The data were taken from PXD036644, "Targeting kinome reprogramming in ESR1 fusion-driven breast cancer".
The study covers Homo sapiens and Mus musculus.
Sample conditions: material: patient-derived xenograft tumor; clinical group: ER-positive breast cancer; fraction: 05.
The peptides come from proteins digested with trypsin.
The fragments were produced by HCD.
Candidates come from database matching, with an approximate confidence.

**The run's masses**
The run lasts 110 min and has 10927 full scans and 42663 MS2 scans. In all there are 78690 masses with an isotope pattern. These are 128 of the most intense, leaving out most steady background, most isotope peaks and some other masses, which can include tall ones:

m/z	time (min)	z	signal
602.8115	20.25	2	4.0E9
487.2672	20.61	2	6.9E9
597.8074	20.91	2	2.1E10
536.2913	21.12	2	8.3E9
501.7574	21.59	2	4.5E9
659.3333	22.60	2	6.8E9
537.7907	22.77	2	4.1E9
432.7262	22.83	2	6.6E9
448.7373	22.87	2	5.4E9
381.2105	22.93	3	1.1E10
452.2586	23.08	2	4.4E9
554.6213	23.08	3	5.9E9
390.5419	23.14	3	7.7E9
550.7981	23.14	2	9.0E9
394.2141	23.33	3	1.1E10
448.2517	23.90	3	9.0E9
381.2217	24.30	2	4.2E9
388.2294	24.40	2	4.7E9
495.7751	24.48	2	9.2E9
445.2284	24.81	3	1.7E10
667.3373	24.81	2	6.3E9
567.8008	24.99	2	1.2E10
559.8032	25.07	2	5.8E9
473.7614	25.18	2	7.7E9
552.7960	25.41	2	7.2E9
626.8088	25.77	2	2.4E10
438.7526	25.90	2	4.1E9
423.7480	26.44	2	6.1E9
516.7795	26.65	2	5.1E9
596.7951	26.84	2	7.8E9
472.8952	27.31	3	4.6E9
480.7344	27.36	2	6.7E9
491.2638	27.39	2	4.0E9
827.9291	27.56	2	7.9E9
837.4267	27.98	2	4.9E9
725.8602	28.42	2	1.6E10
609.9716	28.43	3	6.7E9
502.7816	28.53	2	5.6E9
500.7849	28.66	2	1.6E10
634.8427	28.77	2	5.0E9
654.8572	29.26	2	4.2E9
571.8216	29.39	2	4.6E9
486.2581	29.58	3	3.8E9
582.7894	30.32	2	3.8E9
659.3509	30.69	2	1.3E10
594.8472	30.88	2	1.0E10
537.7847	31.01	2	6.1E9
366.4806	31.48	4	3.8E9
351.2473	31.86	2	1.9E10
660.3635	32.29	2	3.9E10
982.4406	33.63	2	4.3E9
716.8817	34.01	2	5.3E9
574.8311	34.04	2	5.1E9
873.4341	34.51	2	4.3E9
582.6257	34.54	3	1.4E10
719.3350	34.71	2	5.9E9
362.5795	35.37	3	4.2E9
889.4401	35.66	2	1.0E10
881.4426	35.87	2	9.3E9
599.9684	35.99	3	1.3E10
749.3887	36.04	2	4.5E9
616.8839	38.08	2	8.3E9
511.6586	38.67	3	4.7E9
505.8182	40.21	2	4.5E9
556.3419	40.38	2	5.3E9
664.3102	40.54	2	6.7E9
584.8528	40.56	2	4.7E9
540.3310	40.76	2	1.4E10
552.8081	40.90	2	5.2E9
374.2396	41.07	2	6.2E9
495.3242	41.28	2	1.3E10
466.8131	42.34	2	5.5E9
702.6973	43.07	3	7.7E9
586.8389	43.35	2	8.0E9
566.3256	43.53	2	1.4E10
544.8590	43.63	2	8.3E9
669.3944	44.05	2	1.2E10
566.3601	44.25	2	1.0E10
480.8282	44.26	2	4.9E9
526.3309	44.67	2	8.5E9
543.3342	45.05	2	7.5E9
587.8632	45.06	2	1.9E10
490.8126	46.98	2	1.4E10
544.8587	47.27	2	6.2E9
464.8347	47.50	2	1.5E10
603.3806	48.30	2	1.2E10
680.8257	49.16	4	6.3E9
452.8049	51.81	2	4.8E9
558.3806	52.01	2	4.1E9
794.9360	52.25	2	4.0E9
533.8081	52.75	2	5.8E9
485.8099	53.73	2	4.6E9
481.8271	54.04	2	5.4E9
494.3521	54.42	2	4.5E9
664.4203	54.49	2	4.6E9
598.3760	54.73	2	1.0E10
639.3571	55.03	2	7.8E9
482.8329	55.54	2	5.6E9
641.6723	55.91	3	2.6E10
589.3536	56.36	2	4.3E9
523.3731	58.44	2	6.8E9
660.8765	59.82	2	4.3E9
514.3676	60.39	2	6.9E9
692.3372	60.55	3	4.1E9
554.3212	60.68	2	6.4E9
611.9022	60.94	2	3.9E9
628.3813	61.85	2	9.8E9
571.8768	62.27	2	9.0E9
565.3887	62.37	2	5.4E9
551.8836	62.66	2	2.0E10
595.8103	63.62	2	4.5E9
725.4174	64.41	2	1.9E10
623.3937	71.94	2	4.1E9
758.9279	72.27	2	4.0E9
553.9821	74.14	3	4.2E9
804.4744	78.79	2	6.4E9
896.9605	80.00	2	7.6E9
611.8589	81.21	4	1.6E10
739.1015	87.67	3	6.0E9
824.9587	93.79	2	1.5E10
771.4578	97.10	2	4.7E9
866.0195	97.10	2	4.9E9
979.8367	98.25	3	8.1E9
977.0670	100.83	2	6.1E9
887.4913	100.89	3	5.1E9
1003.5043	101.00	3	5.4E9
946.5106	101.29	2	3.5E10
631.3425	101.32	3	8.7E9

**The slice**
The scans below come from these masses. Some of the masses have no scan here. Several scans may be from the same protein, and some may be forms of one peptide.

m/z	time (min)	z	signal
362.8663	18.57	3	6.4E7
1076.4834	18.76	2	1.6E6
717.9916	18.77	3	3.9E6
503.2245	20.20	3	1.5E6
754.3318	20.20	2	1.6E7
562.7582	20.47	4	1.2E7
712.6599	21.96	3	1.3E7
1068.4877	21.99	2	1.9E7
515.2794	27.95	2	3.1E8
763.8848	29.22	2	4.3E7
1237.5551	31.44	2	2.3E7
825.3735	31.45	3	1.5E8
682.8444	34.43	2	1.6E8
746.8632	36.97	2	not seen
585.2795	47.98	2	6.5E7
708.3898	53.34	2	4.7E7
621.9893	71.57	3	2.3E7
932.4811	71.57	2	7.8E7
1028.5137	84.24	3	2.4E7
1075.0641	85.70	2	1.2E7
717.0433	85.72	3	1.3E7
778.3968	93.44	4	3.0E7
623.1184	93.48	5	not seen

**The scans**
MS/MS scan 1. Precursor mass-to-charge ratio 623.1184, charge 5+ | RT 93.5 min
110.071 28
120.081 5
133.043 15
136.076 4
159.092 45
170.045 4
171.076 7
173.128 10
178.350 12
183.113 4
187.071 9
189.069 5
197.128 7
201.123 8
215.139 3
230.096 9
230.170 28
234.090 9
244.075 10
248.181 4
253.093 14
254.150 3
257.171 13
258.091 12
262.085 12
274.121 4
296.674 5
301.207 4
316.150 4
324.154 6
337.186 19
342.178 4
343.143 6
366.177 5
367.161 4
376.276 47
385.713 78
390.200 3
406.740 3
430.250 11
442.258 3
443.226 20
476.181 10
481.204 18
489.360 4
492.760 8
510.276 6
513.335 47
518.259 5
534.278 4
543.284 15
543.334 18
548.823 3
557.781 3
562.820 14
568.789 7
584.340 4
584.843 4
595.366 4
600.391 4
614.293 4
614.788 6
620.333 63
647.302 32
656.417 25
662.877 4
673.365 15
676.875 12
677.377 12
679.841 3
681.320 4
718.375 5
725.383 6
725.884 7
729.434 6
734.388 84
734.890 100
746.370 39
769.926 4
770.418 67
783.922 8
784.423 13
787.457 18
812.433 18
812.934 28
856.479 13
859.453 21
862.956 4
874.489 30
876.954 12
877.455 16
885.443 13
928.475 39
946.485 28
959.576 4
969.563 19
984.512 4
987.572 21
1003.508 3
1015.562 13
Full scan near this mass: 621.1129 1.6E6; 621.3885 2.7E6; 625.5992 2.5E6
Best match: (+229.16)-AELLMSLHDLDVGEIC(+57.02)TVDPC(+57.02)HK(+229.16) at M+1
Chance of being right: 0.99
Source protein: Negative elongation factor B (NELFB, Q8WX92)
Assigned peaks:
ion	m/z
y1	376.276
y2	513.335
y2++	257.171
y3	673.365
y3++	337.186
y4	770.418
y4++	385.713
y5	885.443
y5++	443.226
y6	984.512
y6++	492.760
y7++	543.284
y9++	679.841
y17+++	746.370
b1	301.207
b2	430.250
b3	543.334
b4	656.417
b5	787.457
b6	874.489
b7	987.572
b8++	562.820
b9++	620.333
b10++	676.875
b11++	734.388
b12++	783.922
b13++	812.433
b14++	876.954
y7-H2O++	534.278
y8-H2O++	614.293
y8-NH3++	614.788
b6-H2O	856.479
b7-H2O	969.563
b11-H2O++	725.383
a7	959.576
internal SL-CO	173.128
internal SL-H2O	183.113
internal GE	187.071
internal SL	201.123
internal PC(+57.02)-CO	230.096
internal C(+57.02)T-CO	234.090
internal C(+57.02)T-H2O	244.075
internal HD	253.093
internal PC(+57.02)	258.091
internal C(+57.02)T	262.085
internal IC(+57.02)	274.121
internal TVD	316.150
internal LHD	366.177
internal C(+57.02)TVD	476.181
internal HDLD	481.204
H immonium	110.071
C(cam) immonium	133.043
whole tag	230.170
b10++ iso1	677.377
b11-H2O++ iso1	725.884
b11++ iso1	734.890
b12++ iso1	784.423
b13++ iso1	812.934
b14++ iso1	877.455

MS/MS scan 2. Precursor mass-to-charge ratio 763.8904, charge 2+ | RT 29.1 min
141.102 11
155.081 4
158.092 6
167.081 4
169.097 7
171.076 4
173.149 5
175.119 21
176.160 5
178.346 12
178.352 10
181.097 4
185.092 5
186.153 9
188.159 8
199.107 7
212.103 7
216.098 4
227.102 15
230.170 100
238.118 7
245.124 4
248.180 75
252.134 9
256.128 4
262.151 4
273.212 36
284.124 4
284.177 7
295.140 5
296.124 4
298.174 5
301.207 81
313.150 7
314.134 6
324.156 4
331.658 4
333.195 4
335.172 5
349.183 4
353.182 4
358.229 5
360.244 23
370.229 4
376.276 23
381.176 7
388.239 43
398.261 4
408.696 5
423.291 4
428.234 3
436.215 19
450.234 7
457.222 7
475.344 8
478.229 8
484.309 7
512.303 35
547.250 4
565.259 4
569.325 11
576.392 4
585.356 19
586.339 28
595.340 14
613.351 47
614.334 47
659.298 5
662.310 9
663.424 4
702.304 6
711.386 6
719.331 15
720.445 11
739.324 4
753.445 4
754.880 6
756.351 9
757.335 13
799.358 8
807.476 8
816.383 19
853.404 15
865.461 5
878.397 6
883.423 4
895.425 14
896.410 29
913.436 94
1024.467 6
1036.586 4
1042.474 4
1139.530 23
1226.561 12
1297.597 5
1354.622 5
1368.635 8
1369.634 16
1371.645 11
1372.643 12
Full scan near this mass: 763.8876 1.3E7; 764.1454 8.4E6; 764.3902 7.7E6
Best match: (+229.16)-ASPEPPGPESSSR
Chance of being right: 0.90
Source protein: 182 kDa tankyrase-1-binding protein (TNKS1BP1, Q9C0C2)
Assigned peaks:
ion	m/z
y1	175.119
y2	262.151
y3	349.183
y4	436.215
y5	565.259
y6	662.310
y6++	331.658
y7	719.331
y8	816.383
y8++	408.696
y9	913.436
y9++	457.222
y10	1042.474
y11	1139.530
y12	1226.561
b1	301.207
b2	388.239
b4	614.334
b5	711.386
b7	865.461
y1-NH3	158.092
y2-NH3	245.124
y5-H2O	547.250
y7-NH3	702.304
y8-NH3	799.358
y9-H2O	895.425
y9-NH3	896.410
y10-H2O	1024.467
b2-H2O	370.229
a1	273.212
a2	360.244
a4	586.339
precursor-H2O++	754.880
internal PG	155.081
internal SP-H2O	167.081
internal SP	185.092
internal PE-CO	199.107
internal PE	227.102
internal PPG	252.134
internal GPE	284.124
internal SPE-H2O	296.124
internal SPE	314.134
internal PEP	324.156
internal EPPG	381.176
internal PEPPG	478.229
whole tag	230.170

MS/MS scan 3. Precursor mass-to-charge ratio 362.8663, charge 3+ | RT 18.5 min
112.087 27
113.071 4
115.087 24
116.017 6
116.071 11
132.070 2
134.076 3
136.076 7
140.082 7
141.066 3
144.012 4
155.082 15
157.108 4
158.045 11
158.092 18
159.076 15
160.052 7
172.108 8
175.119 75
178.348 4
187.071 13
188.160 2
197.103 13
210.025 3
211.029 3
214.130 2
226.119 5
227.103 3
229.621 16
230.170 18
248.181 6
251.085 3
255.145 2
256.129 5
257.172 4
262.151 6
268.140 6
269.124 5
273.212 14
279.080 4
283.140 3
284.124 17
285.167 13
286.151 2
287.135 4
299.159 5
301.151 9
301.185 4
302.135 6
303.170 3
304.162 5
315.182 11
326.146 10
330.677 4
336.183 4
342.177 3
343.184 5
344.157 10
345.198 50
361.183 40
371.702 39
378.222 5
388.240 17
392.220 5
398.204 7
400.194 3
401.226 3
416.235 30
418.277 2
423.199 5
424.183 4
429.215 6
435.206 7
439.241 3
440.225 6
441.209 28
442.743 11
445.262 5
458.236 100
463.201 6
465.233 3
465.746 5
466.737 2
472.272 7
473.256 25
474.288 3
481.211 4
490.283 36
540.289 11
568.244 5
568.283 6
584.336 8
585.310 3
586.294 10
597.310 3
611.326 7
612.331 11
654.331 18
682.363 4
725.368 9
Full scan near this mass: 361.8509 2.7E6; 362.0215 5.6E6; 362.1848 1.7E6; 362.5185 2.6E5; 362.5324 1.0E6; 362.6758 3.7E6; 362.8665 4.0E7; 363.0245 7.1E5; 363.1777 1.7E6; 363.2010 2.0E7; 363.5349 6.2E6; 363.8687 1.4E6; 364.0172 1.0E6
Best match: (+229.16)-DAGRPGER
Chance of being right: 0.99
Source protein: 182 kDa tankyrase-1-binding protein (TNKS1BP1, Q9C0C2)
Assigned peaks:
ion	m/z
y1	175.119
y2	304.162
y3	361.183
y4	458.236
y4++	229.621
y6++	336.183
y7++	371.702
b1	345.198
b2	416.235
b3	473.256
b4++	315.182
b6++	392.220
y1-H2O	157.108
y1-NH3	158.092
y2-H2O	286.151
y2-NH3	287.135
y3-NH3	344.157
y4-H2O	440.225
y4-NH3	441.209
y5-NH3	597.310
y5-NH3++	299.159
y6-NH3	654.331
y7-NH3	725.368
b4-NH3	612.331
a2	388.240
a3	445.262
internal PG	155.082
internal GE-CO	159.076
internal GE	187.071
internal GR	214.130
internal PGE	284.124
internal AGR	285.167
R-NH3 immonium	112.087
whole tag	230.170

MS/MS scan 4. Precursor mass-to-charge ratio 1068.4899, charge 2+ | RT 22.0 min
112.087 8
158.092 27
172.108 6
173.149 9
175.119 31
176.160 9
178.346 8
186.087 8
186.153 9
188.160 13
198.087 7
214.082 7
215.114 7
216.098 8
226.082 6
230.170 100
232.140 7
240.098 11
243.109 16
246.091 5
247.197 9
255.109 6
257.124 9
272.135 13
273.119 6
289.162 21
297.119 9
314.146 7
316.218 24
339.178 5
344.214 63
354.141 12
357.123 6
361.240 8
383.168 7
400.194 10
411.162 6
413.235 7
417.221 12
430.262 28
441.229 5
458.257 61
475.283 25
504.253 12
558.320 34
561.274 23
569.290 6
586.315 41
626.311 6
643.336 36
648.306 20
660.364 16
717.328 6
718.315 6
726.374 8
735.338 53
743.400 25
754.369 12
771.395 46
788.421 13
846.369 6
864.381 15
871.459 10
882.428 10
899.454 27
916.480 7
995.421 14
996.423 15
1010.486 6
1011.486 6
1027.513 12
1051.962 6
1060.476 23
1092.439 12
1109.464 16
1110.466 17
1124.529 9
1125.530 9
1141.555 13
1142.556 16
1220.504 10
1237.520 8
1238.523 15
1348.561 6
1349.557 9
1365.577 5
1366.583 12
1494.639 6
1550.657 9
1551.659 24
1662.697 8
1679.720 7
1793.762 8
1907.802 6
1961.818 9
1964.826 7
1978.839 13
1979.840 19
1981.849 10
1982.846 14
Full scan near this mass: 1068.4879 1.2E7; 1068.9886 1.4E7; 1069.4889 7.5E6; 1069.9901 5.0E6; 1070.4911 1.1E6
Best match: (+229.16)-NNQGQQQNMESSGSQGGR
Chance of being right: 0.99
Source protein: TATA-binding protein-associated factor 2N (TAF15, Q92804)
Assigned peaks:
ion	m/z
y1	175.119
y2	232.140
y3	289.162
y4	417.221
y5	504.253
y6	561.274
y7	648.306
y8	735.338
y9	864.381
y10	995.421
y11	1109.464
y12	1237.520
y13	1365.577
y15	1550.657
b1	344.214
b2	458.257
b3	586.315
b4	643.336
b5	771.395
b6	899.454
b7	1027.513
b8	1141.555
y1-NH3	158.092
y2-NH3	215.114
y3-NH3	272.135
y4-NH3	400.194
y8-H2O	717.328
y8-NH3	718.315
y9-H2O	846.369
y11-NH3	1092.439
y12-NH3	1220.504
y13-NH3	1348.561
b2-NH3	441.229
b3-NH3	569.290
b4-NH3	626.311
b5-NH3	754.369
b6-NH3	882.428
b7-NH3	1010.486
b8-NH3	1124.529
a1	316.218
a2	430.262
a3	558.320
a5	743.400
a6	871.459
internal QG	186.087
internal SQ-H2O	198.087
internal SQ	216.098
internal NQ	243.109
internal NM	246.091
internal GSQ-H2O	255.109
internal QQ	257.124
internal GSQ	273.119
internal QGQ	314.146
R-NH3 immonium	112.087
whole tag	230.170
y10 iso1	996.423
b7-NH3 iso1	1011.486
y11 iso1	1110.466
b8-NH3 iso1	1125.530
b8 iso1	1142.556
y13-NH3 iso1	1349.557

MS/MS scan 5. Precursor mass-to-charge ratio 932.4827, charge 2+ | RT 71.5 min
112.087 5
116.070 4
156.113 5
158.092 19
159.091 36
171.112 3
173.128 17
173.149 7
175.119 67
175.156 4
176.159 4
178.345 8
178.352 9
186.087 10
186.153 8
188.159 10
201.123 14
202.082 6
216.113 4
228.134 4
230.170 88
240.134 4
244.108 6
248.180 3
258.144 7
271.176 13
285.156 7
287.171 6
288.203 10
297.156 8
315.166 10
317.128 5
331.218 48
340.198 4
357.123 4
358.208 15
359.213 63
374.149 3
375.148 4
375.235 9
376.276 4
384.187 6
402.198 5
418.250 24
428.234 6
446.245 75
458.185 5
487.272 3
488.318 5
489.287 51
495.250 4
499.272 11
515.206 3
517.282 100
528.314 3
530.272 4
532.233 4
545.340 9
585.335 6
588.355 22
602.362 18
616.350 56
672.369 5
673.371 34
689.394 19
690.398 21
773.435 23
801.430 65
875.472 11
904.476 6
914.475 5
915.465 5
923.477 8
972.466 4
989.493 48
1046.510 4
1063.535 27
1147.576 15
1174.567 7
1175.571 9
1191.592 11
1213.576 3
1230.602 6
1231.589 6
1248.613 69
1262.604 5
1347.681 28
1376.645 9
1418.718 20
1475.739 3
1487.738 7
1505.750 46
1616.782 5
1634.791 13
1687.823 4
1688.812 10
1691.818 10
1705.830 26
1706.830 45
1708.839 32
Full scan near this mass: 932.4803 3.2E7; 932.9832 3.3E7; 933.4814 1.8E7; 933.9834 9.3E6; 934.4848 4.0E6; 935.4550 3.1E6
Best match: (+229.16)-ESAVGQMGWSGGLSLR
Chance of being right: 0.99
Source protein: 182 kDa tankyrase-1-binding protein (TNKS1BP1, Q9C0C2)
Assigned peaks:
ion	m/z
y1	175.119
y2	288.203
y3	375.235
y4	488.318
y5	545.340
y6	602.362
y7	689.394
y8	875.472
y10	1063.535
y11	1191.592
y12	1248.613
y13	1347.681
y14	1418.718
y15	1505.750
b1	359.213
b2	446.245
b3	517.282
b4	616.350
b5	673.371
b6	801.430
b8	989.493
b9	1175.571
b10	1262.604
b12	1376.645
y1-NH3	158.092
y2-NH3	271.176
y3-NH3	358.208
y5-NH3	528.314
y6-NH3	585.335
y7-NH3	672.369
y9-NH3	915.465
y10-NH3	1046.510
y11-NH3	1174.567
y12-H2O	1230.602
y12-NH3	1231.589
y15-H2O	1487.738
b2-H2O	428.234
b3-H2O	499.272
b8-NH3	972.466
a1	331.218
a2	418.250
a3	489.287
a4	588.355
a6	773.435
a9	1147.576
precursor-H2O++	923.477
internal AV	171.112
internal LS-CO	173.128
internal GQ	186.087
internal LS	201.123
internal SGG	202.082
internal GW-CO	216.113
internal AVG	228.134
internal SAV-H2O	240.134
internal GW	244.108
internal SAV	258.144
internal VGQ	285.156
internal SAVG	315.166
internal GQM	317.128
internal GQMG	374.149
internal MGW	375.148
R-NH3 immonium	112.087
W immonium	159.091
whole tag	230.170

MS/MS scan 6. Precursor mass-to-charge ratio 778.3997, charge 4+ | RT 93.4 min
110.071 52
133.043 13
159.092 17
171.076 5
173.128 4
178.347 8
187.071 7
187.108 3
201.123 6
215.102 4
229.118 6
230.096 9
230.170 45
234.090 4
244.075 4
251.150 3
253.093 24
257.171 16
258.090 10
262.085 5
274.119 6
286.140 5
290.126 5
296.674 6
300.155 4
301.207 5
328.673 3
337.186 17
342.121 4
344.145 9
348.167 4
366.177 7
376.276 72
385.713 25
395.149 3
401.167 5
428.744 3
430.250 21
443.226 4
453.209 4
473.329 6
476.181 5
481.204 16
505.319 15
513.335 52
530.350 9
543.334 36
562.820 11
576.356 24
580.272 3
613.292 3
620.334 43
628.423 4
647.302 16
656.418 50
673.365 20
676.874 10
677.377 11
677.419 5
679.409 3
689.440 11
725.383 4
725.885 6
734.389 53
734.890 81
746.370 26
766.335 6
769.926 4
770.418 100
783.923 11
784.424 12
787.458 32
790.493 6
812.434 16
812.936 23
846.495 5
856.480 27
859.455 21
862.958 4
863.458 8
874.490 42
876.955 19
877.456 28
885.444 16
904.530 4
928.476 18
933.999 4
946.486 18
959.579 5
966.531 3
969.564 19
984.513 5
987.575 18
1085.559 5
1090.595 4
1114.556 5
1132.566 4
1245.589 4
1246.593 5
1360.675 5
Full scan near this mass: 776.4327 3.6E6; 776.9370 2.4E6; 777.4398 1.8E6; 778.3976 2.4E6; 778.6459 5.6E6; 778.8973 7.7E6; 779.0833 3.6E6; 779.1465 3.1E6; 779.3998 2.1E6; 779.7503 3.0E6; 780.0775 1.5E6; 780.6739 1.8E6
Best match: (+229.16)-AELLMSLHDLDVGEIC(+57.02)TVDPC(+57.02)HK(+229.16)
Chance of being right: 0.99
Source protein: Negative elongation factor B (NELFB, Q8WX92)
Assigned peaks:
ion	m/z
y1	376.276
y2	513.335
y2++	257.171
y3	673.365
y3++	337.186
y4	770.418
y4++	385.713
y5	885.444
y5++	443.226
y6	984.513
y7	1085.559
y8	1245.589
y17+++	746.370
b1	301.207
b2	430.250
b3	543.334
b4	656.418
b5	787.458
b6	874.490
b7	987.575
b8++	562.820
b9++	620.334
b10++	676.874
b11++	734.389
b12++	783.923
b13++	812.434
b14++	876.955
y3-NH3++	328.673
b6-H2O	856.480
b7-H2O	969.564
b11-H2O++	725.383
a4	628.423
a6	846.495
a7	959.579
internal SL-CO	173.128
internal GE	187.071
internal DV-CO	187.108
internal SL	201.123
internal DV	215.102
internal DL	229.118
internal PC(+57.02)-CO	230.096
internal C(+57.02)T-CO	234.090
internal C(+57.02)T-H2O	244.075
internal LH	251.150
internal HD	253.093
internal PC(+57.02)	258.090
internal C(+57.02)T	262.085
internal IC(+57.02)	274.119
internal VGE	286.140
internal GEI	300.155
internal DLD	344.145
internal LHD	366.177
internal PC(+57.02)H	395.149
internal DVGE	401.167
internal SLHD	453.209
internal C(+57.02)TVD	476.181
internal HDLD	481.204
H immonium	110.071
C(cam) immonium	133.043
whole tag	230.170
b10++ iso1	677.377
b11-H2O++ iso1	725.885
b11++ iso1	734.890
b12++ iso1	784.424
b13++ iso1	812.936
b14++ iso1	877.456
y8 iso1	1246.593

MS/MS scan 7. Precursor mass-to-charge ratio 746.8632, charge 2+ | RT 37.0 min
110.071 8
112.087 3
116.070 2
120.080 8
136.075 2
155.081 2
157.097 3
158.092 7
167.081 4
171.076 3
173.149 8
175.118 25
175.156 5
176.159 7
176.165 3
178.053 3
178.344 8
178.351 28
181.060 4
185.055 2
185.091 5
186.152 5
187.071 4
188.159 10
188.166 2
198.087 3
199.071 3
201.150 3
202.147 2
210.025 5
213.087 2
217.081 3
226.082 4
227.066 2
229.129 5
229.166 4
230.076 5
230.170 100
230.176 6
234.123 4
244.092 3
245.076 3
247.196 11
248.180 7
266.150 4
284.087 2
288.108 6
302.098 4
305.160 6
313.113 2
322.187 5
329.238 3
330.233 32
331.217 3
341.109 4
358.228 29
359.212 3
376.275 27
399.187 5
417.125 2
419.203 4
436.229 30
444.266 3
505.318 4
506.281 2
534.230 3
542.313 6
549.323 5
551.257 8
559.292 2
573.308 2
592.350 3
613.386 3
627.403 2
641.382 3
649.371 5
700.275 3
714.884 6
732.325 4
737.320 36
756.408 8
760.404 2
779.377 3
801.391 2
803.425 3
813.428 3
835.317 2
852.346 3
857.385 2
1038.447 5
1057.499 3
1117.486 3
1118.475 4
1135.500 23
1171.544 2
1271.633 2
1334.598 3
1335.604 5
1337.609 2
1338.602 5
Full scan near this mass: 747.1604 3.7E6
Best match: (+229.16)-QPSVDGEDNFR
Chance of being right: 0.99
Source protein: Leucine-rich repeat-containing protein 14 (LRRC14, Q15048)
Assigned peaks:
ion	m/z
y1	175.118
y2	322.187
y3	436.229
y4	551.257
y6	737.320
y7	852.346
y9	1038.447
y10	1135.500
b1	358.228
b3	542.313
b4	641.382
b5	756.408
b6	813.428
b8	1057.499
b9	1171.544
y1-NH3	158.092
y2-NH3	305.160
y3-NH3	419.203
y4-NH3	534.230
y7-NH3	835.317
y10-H2O	1117.486
y10-NH3	1118.475
a1	330.233
a4	613.386
internal DGE-H2O	284.087
internal DGE	302.098
internal PSVD	399.187
internal DGED	417.125
R-NH3 immonium	112.087
F immonium	120.080
whole tag	230.170

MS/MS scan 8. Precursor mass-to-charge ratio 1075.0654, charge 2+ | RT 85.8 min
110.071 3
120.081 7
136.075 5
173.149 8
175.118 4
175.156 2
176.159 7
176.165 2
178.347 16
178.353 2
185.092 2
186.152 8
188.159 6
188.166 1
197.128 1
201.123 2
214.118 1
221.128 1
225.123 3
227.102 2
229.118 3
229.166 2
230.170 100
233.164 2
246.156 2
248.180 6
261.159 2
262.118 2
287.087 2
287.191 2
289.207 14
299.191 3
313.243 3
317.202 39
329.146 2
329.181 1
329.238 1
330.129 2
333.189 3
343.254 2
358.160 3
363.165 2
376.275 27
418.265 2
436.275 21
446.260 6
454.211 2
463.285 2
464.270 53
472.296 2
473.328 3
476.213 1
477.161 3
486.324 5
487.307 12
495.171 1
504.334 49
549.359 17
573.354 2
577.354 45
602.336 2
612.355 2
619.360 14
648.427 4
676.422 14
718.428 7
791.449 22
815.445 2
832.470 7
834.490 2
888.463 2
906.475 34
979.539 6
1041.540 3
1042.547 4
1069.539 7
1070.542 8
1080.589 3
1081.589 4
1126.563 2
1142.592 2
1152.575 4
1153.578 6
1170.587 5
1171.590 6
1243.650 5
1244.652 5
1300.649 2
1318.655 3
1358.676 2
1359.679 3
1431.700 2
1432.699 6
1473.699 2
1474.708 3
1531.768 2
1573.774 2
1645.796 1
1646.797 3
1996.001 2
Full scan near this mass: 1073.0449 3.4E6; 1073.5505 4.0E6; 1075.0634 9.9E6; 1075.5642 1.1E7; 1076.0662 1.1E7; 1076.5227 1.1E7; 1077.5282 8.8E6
Best match: (+229.16)-SFLVDDYTFNVDQK(+229.16)
Chance of being right: 0.99
Source protein: Negative elongation factor B (NELFB, Q8WX92)
Assigned peaks:
ion	m/z
y1	376.275
y2	504.334
y3	619.360
y4	718.428
y5	832.470
y6	979.539
y7	1080.589
y8	1243.650
y9	1358.676
y10	1473.699
b1	317.202
b2	464.270
b3	577.354
b4	676.422
b5	791.449
b6	906.475
b7	1069.539
b8	1170.587
b10	1431.700
b12	1645.796
y2-H2O	486.324
y2-NH3	487.307
y3-NH3	602.336
y5-NH3	815.445
b2-H2O	446.260
b6-H2O	888.463
b8-H2O	1152.575
a1	289.207
a2	436.275
a3	549.359
a4	648.427
a7	1041.540
a8	1142.592
internal NV	214.118
internal FL-CO	233.164
internal FL	261.159
internal FN	262.118
internal NVD	329.146
internal VDD	330.129
internal TFN	363.165
internal FNVD	476.213
internal DDYT	495.171
F immonium	120.081
Y immonium	136.075
whole tag	230.170
a7 iso1	1042.547
b7 iso1	1070.542
y7 iso1	1081.589
b8-H2O iso1	1153.578
b8 iso1	1171.590
y8 iso1	1244.652
y9 iso1	1359.679
y10 iso1	1474.708

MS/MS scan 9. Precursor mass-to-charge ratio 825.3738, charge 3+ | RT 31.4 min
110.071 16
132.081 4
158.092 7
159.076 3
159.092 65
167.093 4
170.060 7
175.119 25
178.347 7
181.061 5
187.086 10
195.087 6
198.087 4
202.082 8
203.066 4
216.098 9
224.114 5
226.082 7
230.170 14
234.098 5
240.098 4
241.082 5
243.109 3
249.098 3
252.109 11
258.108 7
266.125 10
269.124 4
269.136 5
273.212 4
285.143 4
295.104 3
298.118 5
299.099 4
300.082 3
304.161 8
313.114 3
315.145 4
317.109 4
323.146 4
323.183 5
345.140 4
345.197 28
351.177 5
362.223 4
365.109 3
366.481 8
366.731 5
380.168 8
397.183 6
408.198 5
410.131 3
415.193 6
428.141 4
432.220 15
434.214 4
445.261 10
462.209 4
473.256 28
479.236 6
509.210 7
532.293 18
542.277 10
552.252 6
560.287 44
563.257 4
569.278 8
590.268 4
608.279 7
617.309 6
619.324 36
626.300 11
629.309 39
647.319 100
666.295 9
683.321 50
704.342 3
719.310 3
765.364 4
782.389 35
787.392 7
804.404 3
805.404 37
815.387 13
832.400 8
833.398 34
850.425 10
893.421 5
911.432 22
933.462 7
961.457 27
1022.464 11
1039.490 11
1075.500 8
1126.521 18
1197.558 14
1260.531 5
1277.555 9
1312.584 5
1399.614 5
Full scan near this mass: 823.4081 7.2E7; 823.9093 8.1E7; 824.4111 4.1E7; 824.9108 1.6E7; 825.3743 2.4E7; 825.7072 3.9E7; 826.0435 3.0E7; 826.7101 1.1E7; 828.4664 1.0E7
Best match: (+229.16)-DQSSWQNSDASQEVGGHQER
Chance of being right: 0.99
Source protein: 182 kDa tankyrase-1-binding protein (TNKS1BP1, Q9C0C2)
Assigned peaks:
ion	m/z
y1	175.119
y2	304.161
y3	432.220
y4	569.278
y4++	285.143
y5	626.300
y6	683.321
y7	782.389
y8	911.432
y9	1039.490
y10	1126.521
y11	1197.558
y12	1312.584
y13	1399.614
b1	345.197
b2	473.256
b3	560.287
b4	647.319
b5	833.398
b6	961.457
b7	1075.500
b9	1277.555
y1-NH3	158.092
y3-NH3	415.193
y4-NH3	552.252
y6-NH3	666.295
y7-NH3	765.364
y8-H2O	893.421
y9-NH3	1022.464
b3-H2O	542.277
b4-H2O	629.309
b5-H2O	815.387
b9-NH3	1260.531
a2	445.261
a3	532.293
a4	619.324
a5	805.404
a6	933.462
internal AS	159.076
internal GH-CO	167.093
internal GH	195.087
internal QS-H2O	198.087
internal NS	202.082
internal SD	203.066
internal QS	216.098
internal QE-H2O	240.098
internal QN	243.109
internal GGH	252.109
internal QE	258.108
internal HQ	266.125
internal NSD-H2O	299.099
internal WQ	315.145
internal NSD	317.109
internal GHQ	323.146
internal SQE	345.140
internal VGGH	351.177
internal GGHQ	380.168
H immonium	110.071
W immonium	159.092
whole tag	230.170

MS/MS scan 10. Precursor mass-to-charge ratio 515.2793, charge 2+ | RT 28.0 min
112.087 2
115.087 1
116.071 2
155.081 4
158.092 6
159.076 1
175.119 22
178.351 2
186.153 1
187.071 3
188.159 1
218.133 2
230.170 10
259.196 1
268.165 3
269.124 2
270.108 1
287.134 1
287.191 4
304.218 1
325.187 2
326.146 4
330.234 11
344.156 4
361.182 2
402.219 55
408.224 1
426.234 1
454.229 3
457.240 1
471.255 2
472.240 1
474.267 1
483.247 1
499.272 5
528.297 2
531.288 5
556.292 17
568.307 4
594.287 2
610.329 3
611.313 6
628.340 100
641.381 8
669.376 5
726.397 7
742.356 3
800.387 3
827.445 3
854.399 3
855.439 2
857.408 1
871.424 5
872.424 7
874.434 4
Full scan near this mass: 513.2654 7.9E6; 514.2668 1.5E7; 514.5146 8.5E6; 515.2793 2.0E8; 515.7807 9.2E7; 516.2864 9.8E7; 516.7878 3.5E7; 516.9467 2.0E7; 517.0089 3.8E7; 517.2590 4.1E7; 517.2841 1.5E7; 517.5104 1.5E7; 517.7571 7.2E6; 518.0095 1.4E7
Best match: (+229.16)-GDPGLGER
Chance of being right: 0.99
Source protein: 182 kDa tankyrase-1-binding protein (TNKS1BP1, Q9C0C2)
Assigned peaks:
ion	m/z
y1	175.119
y3	361.182
y4	474.267
y5	531.288
y6	628.340
b1	287.191
b2	402.219
b3	499.272
b4	556.292
b5	669.376
b6	726.397
b7	855.439
y1-NH3	158.092
y2-NH3	287.134
y3-NH3	344.156
y4-NH3	457.240
y6-H2O	610.329
y6-NH3	611.313
a1	259.196
a4	528.297
a5	641.381
a7	827.445
internal PG	155.081
internal GE-CO	159.076
internal GE	187.071
internal PGL	268.165
internal DPG	270.108
internal PGLG	325.187
internal PGLGE	454.229
R-NH3 immonium	112.087
whole tag	230.170

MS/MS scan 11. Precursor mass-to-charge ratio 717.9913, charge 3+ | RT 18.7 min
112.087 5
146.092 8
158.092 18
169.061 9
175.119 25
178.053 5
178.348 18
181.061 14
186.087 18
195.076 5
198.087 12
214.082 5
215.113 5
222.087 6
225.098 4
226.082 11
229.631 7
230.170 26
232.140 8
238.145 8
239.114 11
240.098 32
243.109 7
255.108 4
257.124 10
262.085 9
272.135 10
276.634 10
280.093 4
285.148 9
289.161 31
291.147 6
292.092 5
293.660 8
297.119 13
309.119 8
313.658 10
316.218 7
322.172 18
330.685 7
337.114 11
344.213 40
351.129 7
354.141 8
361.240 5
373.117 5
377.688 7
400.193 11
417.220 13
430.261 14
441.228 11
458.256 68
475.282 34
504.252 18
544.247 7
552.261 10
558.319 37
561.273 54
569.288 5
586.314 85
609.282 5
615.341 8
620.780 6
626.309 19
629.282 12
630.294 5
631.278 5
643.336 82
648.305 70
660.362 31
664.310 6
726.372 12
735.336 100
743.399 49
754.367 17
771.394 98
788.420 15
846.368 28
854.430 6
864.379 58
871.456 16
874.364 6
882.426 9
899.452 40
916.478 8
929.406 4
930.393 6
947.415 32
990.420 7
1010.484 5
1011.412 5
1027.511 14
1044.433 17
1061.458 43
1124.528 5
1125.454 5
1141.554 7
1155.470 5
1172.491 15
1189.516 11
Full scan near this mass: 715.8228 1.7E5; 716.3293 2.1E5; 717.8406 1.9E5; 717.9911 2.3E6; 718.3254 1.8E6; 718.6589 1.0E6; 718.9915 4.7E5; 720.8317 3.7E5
Compared with scan 4, this peptide measures about 15.99 Da heavier. Shared peaks include that scan's y2, y3, y4, y5, y6, y7, y8 and y9. Moved by the same mass: scan 4's y10 to 1011.412, y11 to 1125.454.
Best match: (+229.16)-NNQGQQQNM(+15.99)ESSGSQGGR
Chance of being right: 0.99
Source protein: TATA-binding protein-associated factor 2N (TAF15, Q92804)
Assigned peaks:
ion	m/z
y1	175.119
y2	232.140
y3	289.161
y4	417.220
y5	504.252
y6	561.273
y7	648.305
y8	735.336
y9	864.379
y10	1011.412
y11	1125.454
b1	344.213
b2	458.256
b3	586.314
b4	643.336
b5	771.394
b6	899.452
b7	1027.511
b8	1141.554
y1-NH3	158.092
y2-NH3	215.113
y3-NH3	272.135
y4-NH3	400.193
y6-NH3	544.247
y7-H2O	630.294
y7-NH3	631.278
y9-H2O	846.368
y10-CH4SO	947.415
y11-CH4SO	1061.458
y12-CH4SO	1189.516
b2-NH3	441.228
b3-NH3	569.288
b4-NH3	626.309
b5-NH3	754.367
b6-NH3	882.426
b7-NH3	1010.484
b8-NH3	1124.528
a1	316.218
a2	430.261
a3	558.319
a4	615.341
a5	743.399
a6	871.456
internal QG	186.087
internal NQ	243.109
internal QQ	257.124
internal NM(+15.99)	262.085
R-NH3 immonium	112.087
whole tag	230.170

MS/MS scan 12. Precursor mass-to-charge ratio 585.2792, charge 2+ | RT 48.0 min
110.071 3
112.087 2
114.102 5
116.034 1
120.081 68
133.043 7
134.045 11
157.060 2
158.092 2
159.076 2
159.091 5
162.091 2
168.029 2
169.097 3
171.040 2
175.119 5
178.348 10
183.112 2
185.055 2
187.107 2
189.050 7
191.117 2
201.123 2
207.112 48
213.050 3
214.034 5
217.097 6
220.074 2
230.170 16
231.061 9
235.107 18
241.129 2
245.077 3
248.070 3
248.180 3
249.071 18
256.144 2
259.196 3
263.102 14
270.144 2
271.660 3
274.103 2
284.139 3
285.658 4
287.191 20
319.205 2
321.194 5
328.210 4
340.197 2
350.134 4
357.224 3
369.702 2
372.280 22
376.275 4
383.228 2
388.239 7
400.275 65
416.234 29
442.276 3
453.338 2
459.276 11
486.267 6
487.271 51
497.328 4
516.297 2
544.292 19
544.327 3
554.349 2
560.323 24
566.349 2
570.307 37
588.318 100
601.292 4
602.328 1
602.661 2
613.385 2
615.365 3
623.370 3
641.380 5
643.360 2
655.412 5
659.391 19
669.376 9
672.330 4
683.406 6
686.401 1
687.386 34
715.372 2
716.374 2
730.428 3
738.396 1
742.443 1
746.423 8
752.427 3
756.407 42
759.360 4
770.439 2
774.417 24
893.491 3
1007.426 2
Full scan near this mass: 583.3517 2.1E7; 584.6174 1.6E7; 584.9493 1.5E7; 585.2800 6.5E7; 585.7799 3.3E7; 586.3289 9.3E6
Best match: (+229.16)-GEATVSFDD
Chance of being right: 0.99
Source protein: TATA-binding protein-associated factor 2N (TAF15, Q92804) (or a close relative)
Assigned peaks:
ion	m/z
y1	134.045
y2	249.071
b1	287.191
b2	416.234
b3	487.271
b4	588.318
b5	687.386
b6	774.417
y1-H2O	116.034
y2-H2O	231.061
b4-H2O	570.307
b5-H2O	669.376
b6-H2O	756.407
a1	259.196
a2	388.239
a3	459.276
a4	560.323
a5	659.391
a6	746.423
internal VS-H2O	169.097
internal TV-H2O	183.112
internal VS	187.107
internal TV	201.123
internal SF-CO	207.112
internal SF-H2O	217.097
internal SF	235.107
internal FD	263.102
internal SFD	350.134
F immonium	120.081
whole tag	230.170

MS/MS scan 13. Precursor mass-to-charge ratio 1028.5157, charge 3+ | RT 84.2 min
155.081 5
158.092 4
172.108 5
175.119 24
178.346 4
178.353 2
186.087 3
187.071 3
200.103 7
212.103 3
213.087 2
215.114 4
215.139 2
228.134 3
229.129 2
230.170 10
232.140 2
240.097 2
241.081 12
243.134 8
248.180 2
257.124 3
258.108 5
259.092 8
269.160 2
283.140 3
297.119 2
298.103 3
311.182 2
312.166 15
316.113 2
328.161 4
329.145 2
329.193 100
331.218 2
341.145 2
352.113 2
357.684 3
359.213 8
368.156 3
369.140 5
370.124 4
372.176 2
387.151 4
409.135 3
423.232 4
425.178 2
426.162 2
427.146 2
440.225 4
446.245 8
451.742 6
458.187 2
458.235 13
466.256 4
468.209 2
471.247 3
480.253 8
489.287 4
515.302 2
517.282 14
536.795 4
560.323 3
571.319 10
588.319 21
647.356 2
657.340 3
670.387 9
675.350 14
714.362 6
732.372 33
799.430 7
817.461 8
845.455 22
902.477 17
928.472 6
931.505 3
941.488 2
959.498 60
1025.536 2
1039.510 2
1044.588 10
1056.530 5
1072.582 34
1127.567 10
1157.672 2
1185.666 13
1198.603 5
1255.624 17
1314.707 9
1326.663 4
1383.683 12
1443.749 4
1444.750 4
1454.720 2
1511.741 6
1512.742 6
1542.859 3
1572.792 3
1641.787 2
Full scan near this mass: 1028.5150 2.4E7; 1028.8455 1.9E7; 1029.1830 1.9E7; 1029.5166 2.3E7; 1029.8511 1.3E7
Best match: (+229.16)-ESAASGLGGLLEEEGAGAGAAQEEVLEPGR
Chance of being right: 0.99
Source protein: 182 kDa tankyrase-1-binding protein (TNKS1BP1, Q9C0C2)
Assigned peaks:
ion	m/z
y1	175.119
y2	232.140
y3	329.193
y4	458.235
y5	571.319
y6	670.387
y7	799.430
y8	928.472
y9	1056.530
y10	1127.567
y11	1198.603
y12	1255.624
y13	1326.663
y14	1383.683
y15	1454.720
y16	1511.741
b1	359.213
b2	446.245
b3	517.282
b4	588.319
b5	675.350
b6	732.372
b7	845.455
b8	902.477
b9	959.498
b10	1072.582
b11	1185.666
b12	1314.707
b13	1443.749
b14	1572.792
y1-NH3	158.092
y2-NH3	215.114
y3-H2O	311.182
y3-NH3	312.166
y4-H2O	440.225
y9-NH3	1039.510
b5-H2O	657.340
b6-H2O	714.362
b9-H2O	941.488
a1	331.218
a3	489.287
a4	560.323
a5	647.356
a7	817.461
a9	931.505
a10	1044.588
a11	1157.672
internal PG	155.081
internal AQ-CO	172.108
internal GAG	186.087
internal EG	187.071
internal AQ	200.103
internal LE-CO	215.139
internal GLG	228.134
internal QE-H2O	240.097
internal EE-H2O	241.081
internal LE	243.134
internal GAGA	257.124
internal QE	258.108
internal EE	259.092
internal EEG-H2O	298.103
internal EEG	316.113
internal GAAQ	328.161
internal AQE	329.145
internal QEE-H2O	369.140
internal LEE	372.176
internal QEE	387.151
internal AQEE	458.187
internal EEVL	471.247
whole tag	230.170
b13 iso1	1444.750
y16 iso1	1512.742

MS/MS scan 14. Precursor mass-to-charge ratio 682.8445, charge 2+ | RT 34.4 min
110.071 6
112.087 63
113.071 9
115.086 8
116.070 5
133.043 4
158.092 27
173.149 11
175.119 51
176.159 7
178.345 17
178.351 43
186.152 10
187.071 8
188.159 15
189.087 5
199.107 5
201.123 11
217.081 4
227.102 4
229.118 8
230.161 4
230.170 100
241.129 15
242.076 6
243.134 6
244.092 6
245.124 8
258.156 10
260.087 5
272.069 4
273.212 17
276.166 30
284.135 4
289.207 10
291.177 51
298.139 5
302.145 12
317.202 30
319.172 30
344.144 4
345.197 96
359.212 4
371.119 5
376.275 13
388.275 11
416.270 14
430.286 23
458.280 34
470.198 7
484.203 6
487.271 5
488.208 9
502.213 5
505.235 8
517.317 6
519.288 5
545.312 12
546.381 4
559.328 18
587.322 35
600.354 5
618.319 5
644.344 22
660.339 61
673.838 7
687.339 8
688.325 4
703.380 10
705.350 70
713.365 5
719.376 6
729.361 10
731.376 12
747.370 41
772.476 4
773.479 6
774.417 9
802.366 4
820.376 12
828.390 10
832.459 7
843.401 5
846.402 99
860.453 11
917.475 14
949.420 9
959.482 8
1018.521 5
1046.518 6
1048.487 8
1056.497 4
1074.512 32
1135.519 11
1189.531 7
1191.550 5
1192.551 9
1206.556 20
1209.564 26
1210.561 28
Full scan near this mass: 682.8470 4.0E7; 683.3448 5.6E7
Best match: (+229.16)-SVEDSLGEGSR
Chance of being right: 0.99
Source protein: 182 kDa tankyrase-1-binding protein (TNKS1BP1, Q9C0C2)
Assigned peaks:
ion	m/z
y1	175.119
y3	319.172
y5	505.235
y6	618.319
y7	705.350
y8	820.376
y9	949.420
y10	1048.487
b1	317.202
b2	416.270
b3	545.312
b4	660.339
b5	747.370
b6	860.453
b7	917.475
b8	1046.518
y1-NH3	158.092
y2-NH3	245.124
y3-NH3	302.145
y5-NH3	488.208
y7-H2O	687.339
y7-NH3	688.325
y8-H2O	802.366
b5-H2O	729.361
a1	289.207
a2	388.275
a3	517.317
a5	719.376
a6	832.459
a8	1018.521
precursor-H2O++	673.838
internal GEG	244.092
internal VED	344.144
R-NH3 immonium	112.087
whole tag	230.170

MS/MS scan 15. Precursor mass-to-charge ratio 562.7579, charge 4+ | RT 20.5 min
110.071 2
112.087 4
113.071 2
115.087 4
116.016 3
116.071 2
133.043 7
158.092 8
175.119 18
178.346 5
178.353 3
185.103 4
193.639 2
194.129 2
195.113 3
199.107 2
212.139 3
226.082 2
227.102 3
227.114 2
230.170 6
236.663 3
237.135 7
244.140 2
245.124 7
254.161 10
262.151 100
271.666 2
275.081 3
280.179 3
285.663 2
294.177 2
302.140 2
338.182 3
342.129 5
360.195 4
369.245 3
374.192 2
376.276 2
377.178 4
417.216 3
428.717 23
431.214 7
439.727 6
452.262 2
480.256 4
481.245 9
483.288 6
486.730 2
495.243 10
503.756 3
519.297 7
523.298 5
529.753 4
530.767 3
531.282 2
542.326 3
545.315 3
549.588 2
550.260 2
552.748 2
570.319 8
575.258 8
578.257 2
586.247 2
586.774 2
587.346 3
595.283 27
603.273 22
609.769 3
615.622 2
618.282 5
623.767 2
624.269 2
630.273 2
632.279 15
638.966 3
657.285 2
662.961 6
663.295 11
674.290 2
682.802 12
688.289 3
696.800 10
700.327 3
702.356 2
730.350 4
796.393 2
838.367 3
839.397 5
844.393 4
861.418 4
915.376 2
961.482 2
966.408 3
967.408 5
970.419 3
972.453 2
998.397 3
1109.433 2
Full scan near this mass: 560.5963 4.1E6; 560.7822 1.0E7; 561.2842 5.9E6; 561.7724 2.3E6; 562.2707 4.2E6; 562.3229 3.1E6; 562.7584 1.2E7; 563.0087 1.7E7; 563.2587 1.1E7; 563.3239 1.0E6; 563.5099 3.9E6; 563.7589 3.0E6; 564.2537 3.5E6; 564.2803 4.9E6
Best match: (+229.16)-RNSC(+57.02)NQC(+57.02)NEPRPEDSR
Chance of being right: 0.99
Source protein: TATA-binding protein-associated factor 2N (TAF15, Q92804)
Assigned peaks:
ion	m/z
y1	175.119
y2	262.151
y3	377.178
y5	603.273
y5++	302.140
y7++	428.717
y9++	550.260
y10++	630.273
b1++	193.639
b3	587.346
b3++	294.177
b4++	374.192
b5	861.418
b5++	431.214
b6++	495.243
b7++	575.258
b8++	632.279
b9++	696.800
b14+++	662.961
y1-NH3	158.092
y2-H2O	244.140
y2-NH3	245.124
y5-NH3	586.247
y7-NH3	839.397
b2-NH3	483.288
b3-NH3	570.319
b3-NH3++	285.663
b4-NH3	730.350
b5-NH3	844.393
b6-NH3	972.453
b6-NH3++	486.730
b8-NH3++	623.767
b9-NH3++	688.289
internal EP-CO	199.107
internal EP	227.102
internal PR	254.161
internal C(+57.02)N	275.081
internal PED	342.129
internal EPRP	480.256
internal PRPED	595.283
R-NH3 immonium	112.087
C(cam) immonium	133.043
whole tag	230.170
b8-NH3++ iso1	624.269
b14+++ iso1	663.295

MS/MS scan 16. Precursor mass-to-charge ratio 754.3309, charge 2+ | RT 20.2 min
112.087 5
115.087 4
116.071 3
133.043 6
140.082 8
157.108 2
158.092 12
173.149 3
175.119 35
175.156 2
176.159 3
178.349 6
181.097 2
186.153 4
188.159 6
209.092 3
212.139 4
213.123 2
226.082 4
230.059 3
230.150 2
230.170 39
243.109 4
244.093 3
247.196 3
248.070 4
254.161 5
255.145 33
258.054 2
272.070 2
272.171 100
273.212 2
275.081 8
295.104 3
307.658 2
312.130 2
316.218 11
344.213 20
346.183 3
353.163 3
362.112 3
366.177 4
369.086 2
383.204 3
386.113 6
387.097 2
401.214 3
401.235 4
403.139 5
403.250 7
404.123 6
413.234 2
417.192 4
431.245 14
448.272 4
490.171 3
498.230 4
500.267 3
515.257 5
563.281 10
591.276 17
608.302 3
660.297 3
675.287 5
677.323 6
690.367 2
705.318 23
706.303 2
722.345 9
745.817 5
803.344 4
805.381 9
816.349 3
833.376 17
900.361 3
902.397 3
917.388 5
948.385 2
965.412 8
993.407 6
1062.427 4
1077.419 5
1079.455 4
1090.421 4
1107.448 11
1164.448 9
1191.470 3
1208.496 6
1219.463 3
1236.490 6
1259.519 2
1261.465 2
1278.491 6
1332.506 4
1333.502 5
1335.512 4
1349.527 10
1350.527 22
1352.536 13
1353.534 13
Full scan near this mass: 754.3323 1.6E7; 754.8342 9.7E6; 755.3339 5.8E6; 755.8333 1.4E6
Best match: (+229.16)-NSC(+57.02)NQC(+57.02)NEPR
Chance of being right: 0.99
Source protein: TATA-binding protein-associated factor 2N (TAF15, Q92804)
Assigned peaks:
ion	m/z
y1	175.119
y2	272.171
y3	401.214
y4	515.257
y5	675.287
y6	803.344
y7	917.388
y8	1077.419
y9	1164.448
b1	344.213
b2	431.245
b3	591.276
b4	705.318
b5	833.376
b6	993.407
b7	1107.448
b8	1236.490
y1-H2O	157.108
y1-NH3	158.092
y2-H2O	254.161
y2-NH3	255.145
y3-H2O	383.204
y4-NH3	498.230
y7-NH3	900.361
b2-H2O	413.234
b5-NH3	816.349
b7-NH3	1090.421
b8-NH3	1219.463
a1	316.218
a2	403.250
a3	563.281
a4	677.323
a5	805.381
a6	965.412
a7	1079.455
a8	1208.496
precursor-NH3++	745.817
internal NE-H2O	226.082
internal SC(+57.02)-H2O	230.059
internal NQ	243.109
internal NE	244.093
internal SC(+57.02)	248.070
internal C(+57.02)N	275.081
internal SC(+57.02)N	362.112
internal C(+57.02)NE-H2O	386.113
internal C(+57.02)NQ	403.139
internal C(+57.02)NE	404.123
internal SC(+57.02)NQ	490.171
R-NH3 immonium	112.087
C(cam) immonium	133.043
whole tag	230.170

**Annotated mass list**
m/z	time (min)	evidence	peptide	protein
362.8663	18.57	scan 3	(+229.16)-DAGRPGER	TNKS1BP1
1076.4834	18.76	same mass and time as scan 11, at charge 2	(+229.16)-NNQGQQQNM(+15.99)ESSGSQGGR	TAF15
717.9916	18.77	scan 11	(+229.16)-NNQGQQQNM(+15.99)ESSGSQGGR	TAF15
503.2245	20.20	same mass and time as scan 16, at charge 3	(+229.16)-NSC(+57.02)NQC(+57.02)NEPR	TAF15
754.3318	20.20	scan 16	(+229.16)-NSC(+57.02)NQC(+57.02)NEPR	TAF15
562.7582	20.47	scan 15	(+229.16)-RNSC(+57.02)NQC(+57.02)NEPRPEDSR	TAF15
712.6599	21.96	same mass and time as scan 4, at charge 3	(+229.16)-NNQGQQQNMESSGSQGGR	TAF15
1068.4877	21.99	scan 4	(+229.16)-NNQGQQQNMESSGSQGGR	TAF15
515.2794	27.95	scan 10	(+229.16)-GDPGLGER	TNKS1BP1
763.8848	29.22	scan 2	(+229.16)-ASPEPPGPESSSR	TNKS1BP1
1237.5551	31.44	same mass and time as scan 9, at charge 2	(+229.16)-DQSSWQNSDASQEVGGHQER	TNKS1BP1
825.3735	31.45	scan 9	(+229.16)-DQSSWQNSDASQEVGGHQER	TNKS1BP1
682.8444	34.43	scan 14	(+229.16)-SVEDSLGEGSR	TNKS1BP1
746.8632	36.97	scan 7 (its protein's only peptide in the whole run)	(+229.16)-QPSVDGEDNFR	LRRC14 (rests on one peptide)
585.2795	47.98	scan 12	(+229.16)-GEATVSFDD	TAF15 (or a close relative)
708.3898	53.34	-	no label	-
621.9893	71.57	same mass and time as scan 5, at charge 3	(+229.16)-ESAVGQMGWSGGLSLR	TNKS1BP1
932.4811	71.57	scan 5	(+229.16)-ESAVGQMGWSGGLSLR	TNKS1BP1
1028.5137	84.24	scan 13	(+229.16)-ESAASGLGGLLEEEGAGAGAAQEEVLEPGR	TNKS1BP1
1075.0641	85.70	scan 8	(+229.16)-SFLVDDYTFNVDQK(+229.16)	NELFB
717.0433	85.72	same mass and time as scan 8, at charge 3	(+229.16)-SFLVDDYTFNVDQK(+229.16)	NELFB
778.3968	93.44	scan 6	(+229.16)-AELLMSLHDLDVGEIC(+57.02)TVDPC(+57.02)HK(+229.16)	NELFB
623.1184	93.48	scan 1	(+229.16)-AELLMSLHDLDVGEIC(+57.02)TVDPC(+57.02)HK(+229.16) at M+1	NELFB

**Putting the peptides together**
- Scans 1, 6 and 8: 2 peptides of Negative elongation factor B (NELFB, Q8WX92). These scans cover residues 239-261 and 379-392 of its 580 residues.
- Scans 2, 3, 5, 9, 10, 13 and 14: 7 peptides of 182 kDa tankyrase-1-binding protein (TNKS1BP1, Q9C0C2). These scans cover residues 671-683, 765-772, 1004-1022, 1044-1063, 1186-1201 and 1472-1501 of its 1729 residues.
- Scans 4, 11, 12, 15 and 16: 4 peptides of TATA-binding protein-associated factor 2N (TAF15, Q92804). These scans cover residues 84-101, 284-292 and 373-388 of its 592 residues. 1 of the peptides could also come from a close relative.